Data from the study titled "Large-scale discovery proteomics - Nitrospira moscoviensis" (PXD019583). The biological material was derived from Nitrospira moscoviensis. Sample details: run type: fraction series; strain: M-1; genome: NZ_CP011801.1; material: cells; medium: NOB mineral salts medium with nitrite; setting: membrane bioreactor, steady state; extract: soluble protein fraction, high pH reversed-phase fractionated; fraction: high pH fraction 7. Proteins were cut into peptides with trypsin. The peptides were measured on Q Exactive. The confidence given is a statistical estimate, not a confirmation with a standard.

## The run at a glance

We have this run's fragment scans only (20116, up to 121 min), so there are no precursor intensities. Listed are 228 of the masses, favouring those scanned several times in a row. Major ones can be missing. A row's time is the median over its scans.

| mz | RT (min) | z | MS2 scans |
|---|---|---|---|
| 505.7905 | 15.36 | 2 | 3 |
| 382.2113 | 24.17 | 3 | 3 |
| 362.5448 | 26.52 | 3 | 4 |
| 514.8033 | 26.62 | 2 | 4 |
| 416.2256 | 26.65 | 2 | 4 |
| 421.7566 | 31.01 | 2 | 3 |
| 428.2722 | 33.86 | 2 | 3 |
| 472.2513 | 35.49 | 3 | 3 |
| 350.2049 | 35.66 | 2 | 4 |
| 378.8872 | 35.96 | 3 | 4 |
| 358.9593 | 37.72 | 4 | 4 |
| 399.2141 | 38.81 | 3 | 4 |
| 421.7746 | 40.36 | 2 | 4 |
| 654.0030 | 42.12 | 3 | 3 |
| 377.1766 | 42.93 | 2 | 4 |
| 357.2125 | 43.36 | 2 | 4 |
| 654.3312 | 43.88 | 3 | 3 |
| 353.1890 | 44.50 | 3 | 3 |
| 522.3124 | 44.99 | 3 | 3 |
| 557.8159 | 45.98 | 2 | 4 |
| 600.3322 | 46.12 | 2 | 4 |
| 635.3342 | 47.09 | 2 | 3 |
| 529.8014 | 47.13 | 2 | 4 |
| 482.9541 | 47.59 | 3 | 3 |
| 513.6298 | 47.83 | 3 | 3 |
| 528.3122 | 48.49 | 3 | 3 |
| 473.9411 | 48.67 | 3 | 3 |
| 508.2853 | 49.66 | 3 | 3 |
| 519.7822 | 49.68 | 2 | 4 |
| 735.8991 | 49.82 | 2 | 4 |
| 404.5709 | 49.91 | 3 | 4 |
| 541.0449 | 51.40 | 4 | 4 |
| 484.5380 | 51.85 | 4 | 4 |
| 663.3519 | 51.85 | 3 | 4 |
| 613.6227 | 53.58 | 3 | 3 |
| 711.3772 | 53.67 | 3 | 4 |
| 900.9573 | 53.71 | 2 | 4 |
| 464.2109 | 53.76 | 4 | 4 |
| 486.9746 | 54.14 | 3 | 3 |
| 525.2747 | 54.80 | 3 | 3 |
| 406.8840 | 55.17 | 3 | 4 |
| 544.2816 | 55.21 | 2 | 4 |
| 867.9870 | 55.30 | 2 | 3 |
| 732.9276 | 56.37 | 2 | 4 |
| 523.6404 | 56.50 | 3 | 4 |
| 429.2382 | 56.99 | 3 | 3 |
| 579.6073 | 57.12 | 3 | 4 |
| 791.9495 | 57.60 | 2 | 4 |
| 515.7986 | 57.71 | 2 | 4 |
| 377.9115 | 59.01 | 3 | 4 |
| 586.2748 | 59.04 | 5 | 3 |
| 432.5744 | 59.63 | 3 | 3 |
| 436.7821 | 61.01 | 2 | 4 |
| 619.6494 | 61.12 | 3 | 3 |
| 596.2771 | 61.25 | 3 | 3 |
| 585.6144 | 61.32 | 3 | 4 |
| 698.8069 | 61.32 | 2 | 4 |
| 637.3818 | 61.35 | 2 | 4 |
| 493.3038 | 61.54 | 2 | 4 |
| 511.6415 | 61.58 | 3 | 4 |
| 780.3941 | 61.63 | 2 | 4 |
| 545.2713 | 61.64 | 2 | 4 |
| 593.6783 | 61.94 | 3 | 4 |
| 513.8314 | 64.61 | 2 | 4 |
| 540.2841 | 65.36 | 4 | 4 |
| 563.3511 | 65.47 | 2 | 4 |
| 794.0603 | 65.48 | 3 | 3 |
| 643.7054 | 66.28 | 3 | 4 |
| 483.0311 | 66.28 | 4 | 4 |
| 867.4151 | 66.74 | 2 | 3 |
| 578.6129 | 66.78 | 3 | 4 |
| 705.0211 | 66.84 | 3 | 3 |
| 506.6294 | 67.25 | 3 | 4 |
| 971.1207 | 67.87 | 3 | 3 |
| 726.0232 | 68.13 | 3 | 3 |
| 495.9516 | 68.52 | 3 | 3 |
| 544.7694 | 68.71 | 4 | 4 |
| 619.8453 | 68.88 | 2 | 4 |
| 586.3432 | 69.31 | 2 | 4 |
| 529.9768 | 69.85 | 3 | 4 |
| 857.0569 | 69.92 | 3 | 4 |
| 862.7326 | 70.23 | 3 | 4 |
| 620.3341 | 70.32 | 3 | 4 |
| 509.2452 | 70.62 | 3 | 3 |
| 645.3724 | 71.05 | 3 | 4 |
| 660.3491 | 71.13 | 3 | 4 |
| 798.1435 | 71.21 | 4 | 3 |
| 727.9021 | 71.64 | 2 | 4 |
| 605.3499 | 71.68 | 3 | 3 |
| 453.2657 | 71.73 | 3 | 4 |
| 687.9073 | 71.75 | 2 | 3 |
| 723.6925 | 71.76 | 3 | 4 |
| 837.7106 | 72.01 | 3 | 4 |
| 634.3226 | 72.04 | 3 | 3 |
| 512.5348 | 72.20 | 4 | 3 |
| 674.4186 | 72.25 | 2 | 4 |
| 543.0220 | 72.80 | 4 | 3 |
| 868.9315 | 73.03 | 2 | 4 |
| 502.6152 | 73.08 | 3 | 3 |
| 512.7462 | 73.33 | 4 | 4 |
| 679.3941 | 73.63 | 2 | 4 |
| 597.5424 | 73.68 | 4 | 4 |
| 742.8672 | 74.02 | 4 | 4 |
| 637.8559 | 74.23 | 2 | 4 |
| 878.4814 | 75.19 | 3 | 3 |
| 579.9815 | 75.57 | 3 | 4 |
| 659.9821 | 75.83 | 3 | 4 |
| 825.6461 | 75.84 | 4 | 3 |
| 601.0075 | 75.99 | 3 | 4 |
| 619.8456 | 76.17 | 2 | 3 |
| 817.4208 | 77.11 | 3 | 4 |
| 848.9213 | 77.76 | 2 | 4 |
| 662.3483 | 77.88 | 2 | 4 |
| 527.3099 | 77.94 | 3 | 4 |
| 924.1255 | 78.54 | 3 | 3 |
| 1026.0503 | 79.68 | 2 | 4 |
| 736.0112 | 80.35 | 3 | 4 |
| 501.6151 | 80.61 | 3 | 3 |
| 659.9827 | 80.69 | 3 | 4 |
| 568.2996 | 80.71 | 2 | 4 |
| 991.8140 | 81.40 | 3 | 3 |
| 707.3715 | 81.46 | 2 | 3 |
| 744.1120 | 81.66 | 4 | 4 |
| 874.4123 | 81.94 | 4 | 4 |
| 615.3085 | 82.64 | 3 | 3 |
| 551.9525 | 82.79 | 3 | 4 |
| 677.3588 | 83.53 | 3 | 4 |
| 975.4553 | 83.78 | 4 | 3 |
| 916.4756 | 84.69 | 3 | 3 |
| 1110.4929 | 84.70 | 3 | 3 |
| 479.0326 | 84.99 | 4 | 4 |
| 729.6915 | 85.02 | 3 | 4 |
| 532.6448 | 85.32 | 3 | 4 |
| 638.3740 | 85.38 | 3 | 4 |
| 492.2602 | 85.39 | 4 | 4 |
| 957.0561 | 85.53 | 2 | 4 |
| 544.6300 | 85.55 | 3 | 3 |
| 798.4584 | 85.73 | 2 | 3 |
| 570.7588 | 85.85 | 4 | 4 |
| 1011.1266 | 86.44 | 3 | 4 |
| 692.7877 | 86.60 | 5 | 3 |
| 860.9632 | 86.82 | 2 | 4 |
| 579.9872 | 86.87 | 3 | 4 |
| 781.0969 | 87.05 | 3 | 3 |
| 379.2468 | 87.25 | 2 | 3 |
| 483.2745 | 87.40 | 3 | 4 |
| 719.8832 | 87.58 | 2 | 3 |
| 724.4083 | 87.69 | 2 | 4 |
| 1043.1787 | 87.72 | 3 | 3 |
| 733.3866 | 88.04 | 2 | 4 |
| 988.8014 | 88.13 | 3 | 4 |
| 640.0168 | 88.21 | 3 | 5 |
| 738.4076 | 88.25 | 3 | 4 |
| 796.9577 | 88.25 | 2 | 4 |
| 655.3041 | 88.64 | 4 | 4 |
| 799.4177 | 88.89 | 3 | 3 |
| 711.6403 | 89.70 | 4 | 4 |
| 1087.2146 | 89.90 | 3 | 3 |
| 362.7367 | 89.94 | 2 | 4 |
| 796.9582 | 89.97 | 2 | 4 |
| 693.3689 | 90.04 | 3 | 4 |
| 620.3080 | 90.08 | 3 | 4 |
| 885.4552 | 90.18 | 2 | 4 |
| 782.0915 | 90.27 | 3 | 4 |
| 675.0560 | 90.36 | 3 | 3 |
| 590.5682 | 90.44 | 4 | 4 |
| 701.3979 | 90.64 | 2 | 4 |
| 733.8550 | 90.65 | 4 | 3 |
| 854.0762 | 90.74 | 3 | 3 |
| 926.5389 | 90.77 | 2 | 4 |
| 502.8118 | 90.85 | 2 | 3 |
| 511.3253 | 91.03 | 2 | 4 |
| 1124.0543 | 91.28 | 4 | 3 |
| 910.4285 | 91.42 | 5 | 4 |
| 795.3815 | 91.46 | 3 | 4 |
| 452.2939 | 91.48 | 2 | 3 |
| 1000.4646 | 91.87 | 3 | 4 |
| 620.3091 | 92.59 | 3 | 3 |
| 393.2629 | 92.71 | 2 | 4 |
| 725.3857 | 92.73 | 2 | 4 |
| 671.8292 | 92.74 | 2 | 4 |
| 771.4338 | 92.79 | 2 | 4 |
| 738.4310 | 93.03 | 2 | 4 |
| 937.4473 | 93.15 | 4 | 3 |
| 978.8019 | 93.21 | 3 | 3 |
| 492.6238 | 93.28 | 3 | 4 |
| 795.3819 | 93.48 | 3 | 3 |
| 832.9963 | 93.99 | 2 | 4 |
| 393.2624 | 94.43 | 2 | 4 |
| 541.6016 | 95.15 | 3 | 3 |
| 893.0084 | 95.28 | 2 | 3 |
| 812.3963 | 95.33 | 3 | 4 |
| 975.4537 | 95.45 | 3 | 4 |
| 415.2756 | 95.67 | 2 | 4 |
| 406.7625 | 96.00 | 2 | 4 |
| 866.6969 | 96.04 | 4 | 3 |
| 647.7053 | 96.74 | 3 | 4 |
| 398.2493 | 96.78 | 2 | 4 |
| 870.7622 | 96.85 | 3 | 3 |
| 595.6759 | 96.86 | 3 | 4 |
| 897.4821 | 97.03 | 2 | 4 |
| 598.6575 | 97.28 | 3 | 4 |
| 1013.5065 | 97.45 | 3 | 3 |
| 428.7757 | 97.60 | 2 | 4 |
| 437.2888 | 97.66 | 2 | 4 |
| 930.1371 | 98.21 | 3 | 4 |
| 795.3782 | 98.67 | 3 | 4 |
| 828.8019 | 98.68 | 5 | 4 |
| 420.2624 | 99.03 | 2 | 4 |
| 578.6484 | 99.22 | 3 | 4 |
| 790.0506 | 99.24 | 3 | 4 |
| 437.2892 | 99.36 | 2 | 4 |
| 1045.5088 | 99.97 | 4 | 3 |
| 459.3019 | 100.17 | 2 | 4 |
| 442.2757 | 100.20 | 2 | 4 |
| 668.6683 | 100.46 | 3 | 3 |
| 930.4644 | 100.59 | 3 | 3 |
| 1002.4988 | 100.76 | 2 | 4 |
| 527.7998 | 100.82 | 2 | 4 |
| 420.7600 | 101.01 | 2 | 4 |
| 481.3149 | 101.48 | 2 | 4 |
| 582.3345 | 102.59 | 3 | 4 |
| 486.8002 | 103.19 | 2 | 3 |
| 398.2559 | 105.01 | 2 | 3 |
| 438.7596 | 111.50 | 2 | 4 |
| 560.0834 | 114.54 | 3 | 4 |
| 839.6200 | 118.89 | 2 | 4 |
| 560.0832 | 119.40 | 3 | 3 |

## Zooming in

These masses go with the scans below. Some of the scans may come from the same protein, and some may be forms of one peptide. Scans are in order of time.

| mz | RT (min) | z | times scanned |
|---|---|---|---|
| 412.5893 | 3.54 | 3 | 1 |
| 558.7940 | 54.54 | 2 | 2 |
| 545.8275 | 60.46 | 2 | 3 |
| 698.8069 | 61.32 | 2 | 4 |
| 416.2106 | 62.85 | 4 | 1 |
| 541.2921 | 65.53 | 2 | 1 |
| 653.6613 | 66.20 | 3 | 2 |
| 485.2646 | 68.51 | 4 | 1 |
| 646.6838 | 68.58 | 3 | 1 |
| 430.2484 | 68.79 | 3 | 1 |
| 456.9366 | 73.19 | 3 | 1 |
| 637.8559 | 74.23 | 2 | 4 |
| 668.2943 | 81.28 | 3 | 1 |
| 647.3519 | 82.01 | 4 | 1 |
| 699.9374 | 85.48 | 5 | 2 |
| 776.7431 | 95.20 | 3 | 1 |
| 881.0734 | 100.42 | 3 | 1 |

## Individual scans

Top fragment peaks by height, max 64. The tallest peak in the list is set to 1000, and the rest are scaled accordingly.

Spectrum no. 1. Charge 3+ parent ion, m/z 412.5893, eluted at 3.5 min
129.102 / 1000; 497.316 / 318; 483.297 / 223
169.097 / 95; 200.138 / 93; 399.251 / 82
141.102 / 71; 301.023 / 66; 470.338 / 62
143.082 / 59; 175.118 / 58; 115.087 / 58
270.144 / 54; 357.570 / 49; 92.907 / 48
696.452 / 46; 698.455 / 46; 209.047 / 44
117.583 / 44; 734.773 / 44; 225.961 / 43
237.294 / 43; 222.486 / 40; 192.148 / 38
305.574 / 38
Assigned peaks: 115.087 [a2], 143.082 [b2], 175.118 [y1], 270.144 [int(PAT)], 399.251 [y7²⁺], 483.297 [y9²⁺], 497.316 [y4], 696.452 [y6]
Candidate sequences:
#1 AAKPATAKPKPR	secure, 99%
Protein: Acyl carrier protein (acpP, A0A0K2GBD2)

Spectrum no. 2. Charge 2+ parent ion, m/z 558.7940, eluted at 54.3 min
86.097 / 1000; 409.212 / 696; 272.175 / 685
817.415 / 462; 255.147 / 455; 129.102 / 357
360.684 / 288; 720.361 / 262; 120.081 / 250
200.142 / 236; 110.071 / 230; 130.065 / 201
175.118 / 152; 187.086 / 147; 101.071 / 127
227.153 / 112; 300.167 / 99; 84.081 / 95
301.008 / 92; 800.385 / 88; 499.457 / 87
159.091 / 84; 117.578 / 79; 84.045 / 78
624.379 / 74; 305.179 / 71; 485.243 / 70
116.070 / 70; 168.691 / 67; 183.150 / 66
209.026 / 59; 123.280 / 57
Assigned peaks: 84.081 [imm. K-NH3], 86.097 [imm. L/I], 120.081 [imm. F], 129.102 [y1-H2O], 159.091 [imm. W], 272.175 [a2], 300.167 [b2], 305.179 [y3], 360.684 [y7²⁺], 409.212 [y8²⁺], 720.361 [y7], 800.385 [y8-NH3], 817.415 [y8]
Candidate sequences:
#1 WLPPNGFTGK	probable, 90%
Protein: Activator of Hsp90 ATPase 1 family protein (NITMOv2_1380, A0A0K2GB41)

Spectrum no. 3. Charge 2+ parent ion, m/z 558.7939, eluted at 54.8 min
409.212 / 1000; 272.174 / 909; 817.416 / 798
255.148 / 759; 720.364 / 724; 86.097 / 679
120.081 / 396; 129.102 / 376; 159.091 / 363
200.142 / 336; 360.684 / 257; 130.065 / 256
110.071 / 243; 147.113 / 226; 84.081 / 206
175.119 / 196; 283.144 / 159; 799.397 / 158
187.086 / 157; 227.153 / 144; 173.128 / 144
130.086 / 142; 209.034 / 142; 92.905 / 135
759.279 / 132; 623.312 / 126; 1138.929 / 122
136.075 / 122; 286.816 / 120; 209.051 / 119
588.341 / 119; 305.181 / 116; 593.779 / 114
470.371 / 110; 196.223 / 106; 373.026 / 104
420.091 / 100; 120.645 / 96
Same precursor as scan 2 and at about the same time. Shared peaks include scan 2's y3, y7, y7²⁺, y8 and y8²⁺.
Assigned peaks: 84.081 [imm. K-NH3], 86.097 [imm. L/I], 120.081 [imm. F], 129.102 [y1-H2O], 130.086 [y1-NH3], 147.113 [y1], 159.091 [imm. W], 272.174 [a2], 305.181 [y3], 360.684 [y7²⁺], 409.212 [y8²⁺], 623.312 [y6], 720.364 [y7], 817.416 [y8]
Candidate sequences:
#1 WLPPNGFTGK	secure, 99%
Protein: Activator of Hsp90 ATPase 1 family protein (NITMOv2_1380, A0A0K2GB41)

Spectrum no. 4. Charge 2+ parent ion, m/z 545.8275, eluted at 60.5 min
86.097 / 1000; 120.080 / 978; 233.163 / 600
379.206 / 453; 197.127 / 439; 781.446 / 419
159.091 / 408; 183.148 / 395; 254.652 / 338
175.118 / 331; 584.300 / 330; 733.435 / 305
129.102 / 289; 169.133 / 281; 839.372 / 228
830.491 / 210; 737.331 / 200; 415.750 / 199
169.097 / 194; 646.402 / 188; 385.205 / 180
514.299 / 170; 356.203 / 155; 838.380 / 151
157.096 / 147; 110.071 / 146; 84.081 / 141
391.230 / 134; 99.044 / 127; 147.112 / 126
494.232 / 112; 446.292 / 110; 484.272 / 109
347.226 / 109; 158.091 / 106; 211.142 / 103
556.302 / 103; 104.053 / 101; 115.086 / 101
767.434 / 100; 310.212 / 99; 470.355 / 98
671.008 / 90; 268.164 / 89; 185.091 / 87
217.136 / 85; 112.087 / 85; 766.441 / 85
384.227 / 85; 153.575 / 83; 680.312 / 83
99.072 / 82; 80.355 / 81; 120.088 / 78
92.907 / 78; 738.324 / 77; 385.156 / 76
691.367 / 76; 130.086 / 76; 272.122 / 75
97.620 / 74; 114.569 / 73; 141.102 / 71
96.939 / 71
Assigned peaks: 84.081 [imm. K-NH3], 86.097 [imm. L/I], 120.080 [imm. F], 129.102 [y1-H2O], 130.086 [y1-NH3], 147.112 [y1], 233.163 [a2], 272.122 [int(PSS)], 347.226 [y3], 385.205 [int(PSSL)], 415.750 [y8²⁺], 446.292 [y4], 484.272 [int(PSSLV)], 646.402 [y6], 733.435 [y7], 830.491 [y8]
Candidate sequences:
#1 LFPSSLVTVK	secure, 99%
Protein: Rhodanese domain-containing protein (NITMOv2_1005, A0A0K2GA36)
Probably co-isolated: AQRPMPITGWDGFR, 3+, precursor 544.61. Ions: 175.118 [y1], 356.203 [b3], 379.206 [y3], 494.232 [y4], 680.312 [y5], 737.331 [y6], 838.380 [y7]

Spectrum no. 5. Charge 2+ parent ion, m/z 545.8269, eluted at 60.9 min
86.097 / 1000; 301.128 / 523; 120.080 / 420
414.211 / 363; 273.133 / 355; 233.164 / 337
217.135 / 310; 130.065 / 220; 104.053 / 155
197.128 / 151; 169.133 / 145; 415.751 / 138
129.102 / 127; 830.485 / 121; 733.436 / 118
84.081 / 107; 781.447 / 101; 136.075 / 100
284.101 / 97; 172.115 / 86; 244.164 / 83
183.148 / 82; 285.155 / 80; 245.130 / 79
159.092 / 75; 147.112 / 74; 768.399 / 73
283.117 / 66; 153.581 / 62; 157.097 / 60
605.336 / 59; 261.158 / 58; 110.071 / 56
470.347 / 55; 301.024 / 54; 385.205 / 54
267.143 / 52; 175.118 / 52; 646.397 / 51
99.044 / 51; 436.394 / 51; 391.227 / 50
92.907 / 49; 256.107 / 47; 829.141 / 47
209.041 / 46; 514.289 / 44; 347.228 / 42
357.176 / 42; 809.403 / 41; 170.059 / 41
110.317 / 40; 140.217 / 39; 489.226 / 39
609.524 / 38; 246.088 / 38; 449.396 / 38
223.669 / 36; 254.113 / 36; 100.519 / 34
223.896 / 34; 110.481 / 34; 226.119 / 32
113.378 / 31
The same precursor as scan 4 and at about the same time. The peaks in common include that scan's y1, y3, y7 and y8²⁺.
Assigned peaks: 84.081 [imm. K-NH3], 86.097 [imm. L/I], 120.080 [imm. F], 129.102 [y1-H2O], 147.112 [y1], 233.164 [a2], 261.158 [b2], 347.228 [y3], 385.205 [int(PSSL)], 415.751 [y8²⁺], 733.436 [y7]
Candidate sequences:
#1 LFPSSLVTVK	probable, 90%
Protein: Rhodanese domain-containing protein (NITMOv2_1005, A0A0K2GA36)

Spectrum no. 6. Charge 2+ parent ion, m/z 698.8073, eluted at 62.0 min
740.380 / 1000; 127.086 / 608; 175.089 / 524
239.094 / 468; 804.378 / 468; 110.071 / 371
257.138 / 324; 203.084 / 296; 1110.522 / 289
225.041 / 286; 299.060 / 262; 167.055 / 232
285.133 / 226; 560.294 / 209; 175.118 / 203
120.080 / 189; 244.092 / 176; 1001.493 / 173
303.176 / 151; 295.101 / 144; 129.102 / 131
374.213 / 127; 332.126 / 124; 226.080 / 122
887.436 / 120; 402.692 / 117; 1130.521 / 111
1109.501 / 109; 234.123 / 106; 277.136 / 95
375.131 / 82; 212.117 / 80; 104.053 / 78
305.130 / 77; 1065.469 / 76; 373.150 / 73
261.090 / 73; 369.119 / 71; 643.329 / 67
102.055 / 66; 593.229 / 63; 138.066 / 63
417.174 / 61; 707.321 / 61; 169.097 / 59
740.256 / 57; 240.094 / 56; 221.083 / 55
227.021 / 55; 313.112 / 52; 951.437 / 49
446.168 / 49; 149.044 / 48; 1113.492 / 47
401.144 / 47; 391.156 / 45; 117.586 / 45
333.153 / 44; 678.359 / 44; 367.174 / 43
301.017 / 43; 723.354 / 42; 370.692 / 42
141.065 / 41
Assigned peaks: 102.055 [imm. E], 104.053 [imm. M], 120.080 [imm. F], 175.089 [a2], 175.118 [y1], 203.084 [b2], 303.176 [y3], 332.126 [b3], 370.692 [y7-CH4SO²⁺], 373.150 [int(ENF-H2O)], 374.213 [y4], 375.131 [int(MEN)], 391.156 [int(ENF)], 402.692 [y7²⁺], 446.168 [b4], 560.294 [y5], 593.229 [b5], 643.329 [y6-CH4SO], 707.321 [y6], 740.380 [y7-CH4SO], 804.378 [y7], 951.437 [y8], 1001.493 [y9-CH4SO]
Candidate sequences:
#1 AMENFPM(ox)WAGAR	secure, 99%
Protein: Pyruvate:ferredoxin oxidoreductase alpha subunit (porA, A0A0K2G8Q9)

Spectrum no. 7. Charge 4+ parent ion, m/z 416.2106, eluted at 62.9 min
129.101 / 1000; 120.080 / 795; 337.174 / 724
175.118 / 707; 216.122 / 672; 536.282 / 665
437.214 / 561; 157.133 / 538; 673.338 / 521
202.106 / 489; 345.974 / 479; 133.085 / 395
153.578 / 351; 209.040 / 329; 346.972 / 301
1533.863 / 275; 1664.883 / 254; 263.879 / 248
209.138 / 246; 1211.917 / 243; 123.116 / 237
Assigned peaks: 120.080 [imm. F], 157.133 [a2], 175.118 [y1], 337.174 [y5²⁺], 437.214 [y3], 536.282 [y4], 673.338 [y5]
Candidate sequences:
#1 ALKDEGFDIHVFDR	probable, 90%
Protein: ATP-citrate lyase, beta subunit (aclB, A0A0K2G827)

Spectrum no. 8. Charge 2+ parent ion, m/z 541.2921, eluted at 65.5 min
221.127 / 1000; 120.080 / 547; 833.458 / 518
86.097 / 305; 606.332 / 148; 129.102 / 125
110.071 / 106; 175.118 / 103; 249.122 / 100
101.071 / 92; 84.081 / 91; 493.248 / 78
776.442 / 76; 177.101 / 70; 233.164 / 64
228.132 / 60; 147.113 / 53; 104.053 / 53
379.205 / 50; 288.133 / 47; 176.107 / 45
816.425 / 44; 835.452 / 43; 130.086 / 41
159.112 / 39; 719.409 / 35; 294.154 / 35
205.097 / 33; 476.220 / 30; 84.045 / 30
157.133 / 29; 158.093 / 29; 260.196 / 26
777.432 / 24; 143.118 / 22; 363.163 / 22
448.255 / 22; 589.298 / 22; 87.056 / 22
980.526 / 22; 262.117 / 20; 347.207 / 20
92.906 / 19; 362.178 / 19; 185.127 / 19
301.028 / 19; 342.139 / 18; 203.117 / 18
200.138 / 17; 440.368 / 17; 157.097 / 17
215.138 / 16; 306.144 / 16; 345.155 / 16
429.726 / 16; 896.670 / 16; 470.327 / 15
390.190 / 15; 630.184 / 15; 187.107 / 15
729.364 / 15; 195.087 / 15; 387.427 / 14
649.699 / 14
Assigned peaks: 86.097 [imm. L/I], 87.056 [imm. N], 120.080 [imm. F], 158.093 [y1-NH3], 175.118 [y1], 177.101 [int(FG-CO)], 200.138 [int(IN-CO)], 205.097 [int(FG)], 221.127 [a2], 228.132 [int(IN)], 249.122 [b2], 262.117 [int(FGG)], 288.133 [b3-H2O], 306.144 [b3], 345.155 [b4-H2O], 362.178 [y3-NH3], 363.163 [b4], 379.205 [y3], 476.220 [y4-NH3], 493.248 [y4], 589.298 [y5-NH3], 606.332 [y5], 719.409 [y6], 776.442 [y7], 816.425 [y8-NH3], 833.458 [y8], 980.526 [y9]
Candidate sequences:
#1 TFGGIINGFR	secure, 99%
Protein: ATP-citrate lyase, beta subunit (aclB, A0A0K2G827)

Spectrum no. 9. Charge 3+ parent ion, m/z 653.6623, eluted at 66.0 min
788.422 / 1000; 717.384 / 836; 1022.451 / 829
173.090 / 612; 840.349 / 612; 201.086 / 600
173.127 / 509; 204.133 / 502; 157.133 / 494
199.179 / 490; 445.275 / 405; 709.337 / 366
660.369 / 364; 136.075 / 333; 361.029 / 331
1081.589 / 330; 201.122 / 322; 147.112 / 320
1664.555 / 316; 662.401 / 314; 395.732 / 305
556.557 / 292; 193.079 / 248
Assigned peaks: 147.112 [y1], 173.090 [a2], 173.127 [int(LS-CO)], 201.086 [b2], 201.122 [int(LS)], 204.133 [y2], 445.275 [y4], 660.369 [y6], 717.384 [y7], 788.422 [y8], 840.349 [b9-H2O]
Candidate sequences:
#1 EAMGGFHGALSLAGSQLQGK	probable, 90%
Protein: Rhodanese domain-containing protein (NITMOv2_1005, A0A0K2GA36)

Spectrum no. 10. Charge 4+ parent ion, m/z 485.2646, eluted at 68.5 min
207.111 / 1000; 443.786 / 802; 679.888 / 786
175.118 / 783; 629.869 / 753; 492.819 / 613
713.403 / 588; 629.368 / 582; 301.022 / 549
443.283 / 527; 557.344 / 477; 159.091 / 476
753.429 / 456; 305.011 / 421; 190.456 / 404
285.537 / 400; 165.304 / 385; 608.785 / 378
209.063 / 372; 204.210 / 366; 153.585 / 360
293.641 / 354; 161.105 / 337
Assigned peaks: 175.118 [y1], 443.283 [y7²⁺], 492.819 [y8²⁺], 557.344 [y9²⁺], 629.368 [y11²⁺], 629.869 [y11²⁺ M+1], 679.888 [y12²⁺], 753.429 [y13²⁺]
Candidate sequences:
#1 TPSFFTGSEVIKEAIRR	probable, 90%
Protein: Pyruvate:ferredoxin oxidoreductase alpha subunit (porA, A0A0K2G8Q9)

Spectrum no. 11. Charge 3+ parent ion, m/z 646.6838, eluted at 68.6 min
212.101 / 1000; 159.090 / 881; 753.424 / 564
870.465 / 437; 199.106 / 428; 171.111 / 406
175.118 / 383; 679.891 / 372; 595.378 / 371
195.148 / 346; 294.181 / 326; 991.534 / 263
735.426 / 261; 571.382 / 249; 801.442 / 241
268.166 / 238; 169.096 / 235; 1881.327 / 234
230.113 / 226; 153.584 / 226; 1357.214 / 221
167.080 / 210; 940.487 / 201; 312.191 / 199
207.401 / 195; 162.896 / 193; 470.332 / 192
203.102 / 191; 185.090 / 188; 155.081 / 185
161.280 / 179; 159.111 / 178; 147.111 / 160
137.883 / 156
Same neutral mass as scan 10, in a different charge state and at about the same time. The peaks in common include scan 10's y1, y12²⁺ and y13²⁺.
Assigned peaks: 171.111 [a2], 175.118 [y1], 199.106 [b2], 679.891 [y12²⁺], 753.424 [y13²⁺], 870.465 [y15²⁺]
Candidate sequences:
#1 TPSFFTGSEVIKEAIRR	probable, 90%
Protein: Pyruvate:ferredoxin oxidoreductase alpha subunit (porA, A0A0K2G8Q9)

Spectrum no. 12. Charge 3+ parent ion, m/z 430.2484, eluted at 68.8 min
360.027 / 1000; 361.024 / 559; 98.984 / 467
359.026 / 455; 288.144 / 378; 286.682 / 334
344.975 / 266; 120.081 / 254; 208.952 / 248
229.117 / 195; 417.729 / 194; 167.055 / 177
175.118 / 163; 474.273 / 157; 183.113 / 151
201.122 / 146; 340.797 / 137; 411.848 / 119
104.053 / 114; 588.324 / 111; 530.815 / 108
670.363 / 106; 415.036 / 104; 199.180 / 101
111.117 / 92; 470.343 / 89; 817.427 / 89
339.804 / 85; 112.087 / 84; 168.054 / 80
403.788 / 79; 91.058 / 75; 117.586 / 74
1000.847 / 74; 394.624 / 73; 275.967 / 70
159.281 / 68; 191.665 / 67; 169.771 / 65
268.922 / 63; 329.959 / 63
Assigned peaks: 112.087 [imm. R-NH3], 120.081 [imm. F], 175.118 [y1], 201.122 [a2], 229.117 [b2], 286.682 [y5²⁺], 417.729 [y7²⁺], 474.273 [y8²⁺], 530.815 [y9²⁺], 588.324 [y10²⁺], 670.363 [y6-NH3], 817.427 [y7-NH3]
Candidate sequences:
#1 LDLLFDAGLRR	secure, 99%
Protein: Rhodanese domain-containing protein (NITMOv2_1005, A0A0K2GA36)

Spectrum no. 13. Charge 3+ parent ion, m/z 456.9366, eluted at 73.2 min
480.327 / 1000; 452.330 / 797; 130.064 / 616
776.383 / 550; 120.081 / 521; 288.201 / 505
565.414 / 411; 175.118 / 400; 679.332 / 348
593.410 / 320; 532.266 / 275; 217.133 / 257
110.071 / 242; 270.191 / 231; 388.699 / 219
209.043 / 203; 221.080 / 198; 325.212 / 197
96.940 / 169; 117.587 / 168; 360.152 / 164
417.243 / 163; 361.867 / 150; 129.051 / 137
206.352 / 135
Assigned peaks: 120.081 [imm. F], 175.118 [y1], 270.191 [b2], 288.201 [y2], 360.152 [int(PFD)], 388.699 [y6²⁺], 417.243 [y3], 452.330 [a4], 480.327 [b4], 532.266 [y4], 565.414 [a5], 593.410 [b5], 679.332 [y5], 776.383 [y6]
Candidate sequences:
#1 RLPILPFDELR	secure, 99%
Protein: Rhodanese domain-containing protein (NITMOv2_1005, A0A0K2GA36)

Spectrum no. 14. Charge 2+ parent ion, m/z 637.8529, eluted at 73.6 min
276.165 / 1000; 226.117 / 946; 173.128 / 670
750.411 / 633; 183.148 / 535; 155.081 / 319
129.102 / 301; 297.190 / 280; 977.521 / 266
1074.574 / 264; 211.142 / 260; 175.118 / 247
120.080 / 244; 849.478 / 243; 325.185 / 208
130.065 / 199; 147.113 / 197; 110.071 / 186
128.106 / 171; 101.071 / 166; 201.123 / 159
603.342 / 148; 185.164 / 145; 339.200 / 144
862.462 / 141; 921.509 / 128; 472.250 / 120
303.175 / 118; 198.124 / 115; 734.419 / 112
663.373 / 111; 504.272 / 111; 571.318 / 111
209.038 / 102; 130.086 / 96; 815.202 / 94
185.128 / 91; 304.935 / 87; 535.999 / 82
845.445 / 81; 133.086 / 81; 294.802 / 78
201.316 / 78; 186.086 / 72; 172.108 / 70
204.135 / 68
Assigned peaks: 120.080 [imm. F], 173.128 [a2], 175.118 [y1], 201.123 [b2], 226.117 [int(PGA)], 276.165 [y2], 325.185 [int(PGAV)], 339.200 [int(LPGA)], 472.250 [int(PGAVF)], 504.272 [y4], 571.318 [int(PGAVFV)], 603.342 [y5], 750.411 [y6], 849.478 [y7]
Candidate sequences:
#1 SLPGAVFVLDTR	probable, 90%
Protein: Small ribosomal subunit protein uS2 (rpsB, A0A0K2GB56)

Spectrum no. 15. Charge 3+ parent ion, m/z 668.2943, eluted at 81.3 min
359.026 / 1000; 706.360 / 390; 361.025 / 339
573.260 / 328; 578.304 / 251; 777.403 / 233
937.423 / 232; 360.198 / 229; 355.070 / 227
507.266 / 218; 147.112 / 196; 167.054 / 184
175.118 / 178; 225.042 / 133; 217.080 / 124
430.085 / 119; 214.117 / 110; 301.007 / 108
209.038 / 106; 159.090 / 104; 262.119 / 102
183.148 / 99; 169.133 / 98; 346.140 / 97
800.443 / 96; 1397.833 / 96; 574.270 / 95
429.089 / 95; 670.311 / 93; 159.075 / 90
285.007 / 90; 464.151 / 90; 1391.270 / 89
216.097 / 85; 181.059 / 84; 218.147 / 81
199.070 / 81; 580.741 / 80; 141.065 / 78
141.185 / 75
Assigned peaks: 159.075 [a2], 175.118 [y1], 262.119 [int(FGG)], 360.198 [y4], 507.266 [y5], 578.304 [y6], 706.360 [y8], 777.403 [y9], 937.423 [y10]
Candidate sequences:
#1 GESEFAVMSQC(cam)AGAAFGGAR	probable, 90%
Protein: Pyruvate:ferredoxin oxidoreductase alpha subunit (porA, A0A0K2G8Q9)

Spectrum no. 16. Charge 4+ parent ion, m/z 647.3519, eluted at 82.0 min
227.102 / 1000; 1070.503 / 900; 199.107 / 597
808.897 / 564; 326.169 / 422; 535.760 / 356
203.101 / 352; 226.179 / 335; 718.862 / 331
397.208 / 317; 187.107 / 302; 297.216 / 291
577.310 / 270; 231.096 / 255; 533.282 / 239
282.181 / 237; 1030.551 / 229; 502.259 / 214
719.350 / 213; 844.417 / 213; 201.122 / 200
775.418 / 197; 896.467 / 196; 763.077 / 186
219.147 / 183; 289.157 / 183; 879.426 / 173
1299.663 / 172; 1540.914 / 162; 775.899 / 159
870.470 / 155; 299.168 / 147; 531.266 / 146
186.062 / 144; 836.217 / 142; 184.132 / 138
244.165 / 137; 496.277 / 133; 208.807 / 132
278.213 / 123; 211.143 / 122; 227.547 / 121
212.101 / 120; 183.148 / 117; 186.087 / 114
Assigned peaks: 187.107 [b2], 212.101 [int(PGG)], 244.165 [y2], 282.181 [b3-H2O], 299.168 [int(AVQ)], 326.169 [int(PEV)], 397.208 [int(PEVA)], 496.277 [int(PEVAV)], 502.259 [y6], 535.760 [y12²⁺], 718.862 [y15²⁺], 1030.551 [y21²⁺], 1070.503 [y12], 1299.663 [y14]
Candidate sequences:
#1 VSLPEVAVQILHTKPGGIDESGGGPK via the M+1 peak	probable, 90%
Protein: Rhodanese domain-containing protein (NITMOv2_1005, A0A0K2GA36)

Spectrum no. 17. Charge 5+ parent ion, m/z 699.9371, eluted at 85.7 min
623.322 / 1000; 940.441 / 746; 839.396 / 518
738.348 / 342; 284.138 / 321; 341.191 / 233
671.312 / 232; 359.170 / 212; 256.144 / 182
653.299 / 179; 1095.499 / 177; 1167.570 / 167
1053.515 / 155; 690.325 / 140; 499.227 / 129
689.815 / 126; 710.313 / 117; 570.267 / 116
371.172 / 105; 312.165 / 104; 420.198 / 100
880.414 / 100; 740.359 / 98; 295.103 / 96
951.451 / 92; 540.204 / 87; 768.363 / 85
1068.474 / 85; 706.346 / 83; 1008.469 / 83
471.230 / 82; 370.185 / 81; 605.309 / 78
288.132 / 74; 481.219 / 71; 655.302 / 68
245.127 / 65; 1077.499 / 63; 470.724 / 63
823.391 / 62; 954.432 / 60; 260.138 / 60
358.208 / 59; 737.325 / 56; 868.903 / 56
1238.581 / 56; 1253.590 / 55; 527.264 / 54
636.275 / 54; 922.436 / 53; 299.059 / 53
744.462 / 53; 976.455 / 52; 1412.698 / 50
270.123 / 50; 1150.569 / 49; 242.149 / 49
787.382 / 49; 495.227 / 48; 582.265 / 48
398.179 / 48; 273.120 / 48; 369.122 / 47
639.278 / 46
Assigned peaks: no assignments
Candidate sequences: none found

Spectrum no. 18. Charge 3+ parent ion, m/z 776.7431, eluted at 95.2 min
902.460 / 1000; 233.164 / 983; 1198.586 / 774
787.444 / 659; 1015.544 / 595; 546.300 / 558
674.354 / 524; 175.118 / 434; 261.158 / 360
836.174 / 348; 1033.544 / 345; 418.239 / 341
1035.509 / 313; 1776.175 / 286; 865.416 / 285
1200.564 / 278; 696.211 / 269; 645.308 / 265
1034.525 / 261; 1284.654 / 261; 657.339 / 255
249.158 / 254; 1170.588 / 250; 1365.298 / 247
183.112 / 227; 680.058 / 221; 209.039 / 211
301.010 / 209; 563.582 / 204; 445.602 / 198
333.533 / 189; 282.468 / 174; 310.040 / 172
Assigned peaks: 175.118 [y1], 233.164 [a2], 261.158 [b2], 418.239 [y4], 546.300 [y5], 657.339 [y6-NH3], 674.354 [y6], 787.444 [y7], 865.416 [b7], 902.460 [y8], 1015.544 [y9], 1033.544 [y18²⁺], 1035.509 [b9], 1170.588 [a10], 1198.586 [b10]
Candidate sequences:
#1 FLFGERN(deam)GIYIIDLQQTAAR via the M+2 peak	probable, 90%
Protein: Small ribosomal subunit protein uS2 (rpsB, A0A0K2GB56)

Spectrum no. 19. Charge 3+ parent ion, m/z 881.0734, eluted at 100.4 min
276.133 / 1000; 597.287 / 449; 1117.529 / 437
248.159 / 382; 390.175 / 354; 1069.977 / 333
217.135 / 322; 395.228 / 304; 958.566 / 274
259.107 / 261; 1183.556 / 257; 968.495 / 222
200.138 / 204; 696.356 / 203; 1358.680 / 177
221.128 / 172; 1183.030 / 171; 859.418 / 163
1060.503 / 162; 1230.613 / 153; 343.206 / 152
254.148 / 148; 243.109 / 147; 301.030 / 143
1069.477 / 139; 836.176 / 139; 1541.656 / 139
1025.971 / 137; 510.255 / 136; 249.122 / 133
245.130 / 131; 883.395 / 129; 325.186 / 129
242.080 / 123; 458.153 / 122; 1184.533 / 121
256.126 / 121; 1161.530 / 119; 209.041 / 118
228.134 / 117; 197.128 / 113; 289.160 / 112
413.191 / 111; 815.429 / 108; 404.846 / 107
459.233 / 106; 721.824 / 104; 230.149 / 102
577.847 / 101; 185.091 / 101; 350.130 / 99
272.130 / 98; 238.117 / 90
Assigned peaks: 200.138 [int(NL-CO)], 221.128 [int(FT-CO)], 228.134 [int(NL)], 230.149 [y2-H2O], 243.109 [int(QN)], 248.159 [y2], 249.122 [int(FT)], 259.107 [b2-NH3], 276.133 [b2], 390.175 [b3], 395.228 [y3], 510.255 [y4], 597.287 [y5], 696.356 [y6], 859.418 [y7], 883.395 [y14²⁺], 1025.971 [y17²⁺], 1069.477 [y18²⁺], 1069.977 [y18²⁺ M+1], 1117.529 [y19-NH3²⁺], 1161.530 [y10], 1183.030 [y20²⁺]
Candidate sequences:
#1 FQNLSGIDFDRWGNMYVSDFTK via the M+1 peak	secure, 99%
Protein: SMP-30/Gluconolactonase/LRE-like region domain-containing protein (NITMOv2_0667, A0A0K2G820)

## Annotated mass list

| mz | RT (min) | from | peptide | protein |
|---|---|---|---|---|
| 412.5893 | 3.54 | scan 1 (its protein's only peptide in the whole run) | AAKPATAKPKPR | acpP (rests on one peptide) |
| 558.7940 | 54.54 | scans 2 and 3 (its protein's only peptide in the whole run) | WLPPNGFTGK | Activator of Hsp90 ATPase 1 family protein (A0A0K2GB41) (rests on one peptide) |
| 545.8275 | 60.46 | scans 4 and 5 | LFPSSLVTVK | Rhodanese domain-containing protein (A0A0K2GA36) |
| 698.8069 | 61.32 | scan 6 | AMENFPM(ox)WAGAR | porA |
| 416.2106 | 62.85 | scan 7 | ALKDEGFDIHVFDR | aclB |
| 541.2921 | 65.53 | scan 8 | TFGGIINGFR | aclB |
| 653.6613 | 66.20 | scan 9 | EAMGGFHGALSLAGSQLQGK | Rhodanese domain-containing protein (A0A0K2GA36) |
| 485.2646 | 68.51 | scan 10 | TPSFFTGSEVIKEAIRR | porA |
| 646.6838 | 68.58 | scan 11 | TPSFFTGSEVIKEAIRR | porA |
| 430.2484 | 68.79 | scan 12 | LDLLFDAGLRR | Rhodanese domain-containing protein (A0A0K2GA36) |
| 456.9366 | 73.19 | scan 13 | RLPILPFDELR | Rhodanese domain-containing protein (A0A0K2GA36) |
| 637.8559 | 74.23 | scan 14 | SLPGAVFVLDTR | rpsB |
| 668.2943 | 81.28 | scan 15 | GESEFAVMSQC(cam)AGAAFGGAR | porA |
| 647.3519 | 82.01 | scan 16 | VSLPEVAVQILHTKPGGIDESGGGPK via the M+1 peak | Rhodanese domain-containing protein (A0A0K2GA36) |
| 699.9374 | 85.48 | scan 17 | unknown | - |
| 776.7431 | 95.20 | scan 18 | FLFGERN(deam)GIYIIDLQQTAAR via the M+2 peak | rpsB |
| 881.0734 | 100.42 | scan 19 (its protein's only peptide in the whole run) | FQNLSGIDFDRWGNMYVSDFTK via the M+1 peak | SMP-30/Gluconolactonase/LRE-like region domain-containing protein (A0A0K2G820) (rests on one peptide) |

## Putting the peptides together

- Scans 4, 5, 9, 12, 13 and 16: 5 peptides of Rhodanese domain-containing protein (NITMOv2_1005, A0A0K2GA36). These scans cover residues 98-123, 142-152, 446-475 and 616-626 of its 933 residues.
- Scans 6, 10, 11 and 15: 3 peptides of Pyruvate:ferredoxin oxidoreductase alpha subunit (porA, A0A0K2G8Q9). These scans cover residues 31-47, 83-102 and 115-126 of its 403 residues.
- Scans 7 and 8: 2 peptides of ATP-citrate lyase, beta subunit (aclB, A0A0K2G827). These scans cover residues 331-340 and 371-384 of its 398 residues.
- Scans 14 and 18: 2 peptides of Small ribosomal subunit protein uS2 (rpsB, A0A0K2GB56). These scans cover residues 30-49 and 156-167 of its 257 residues.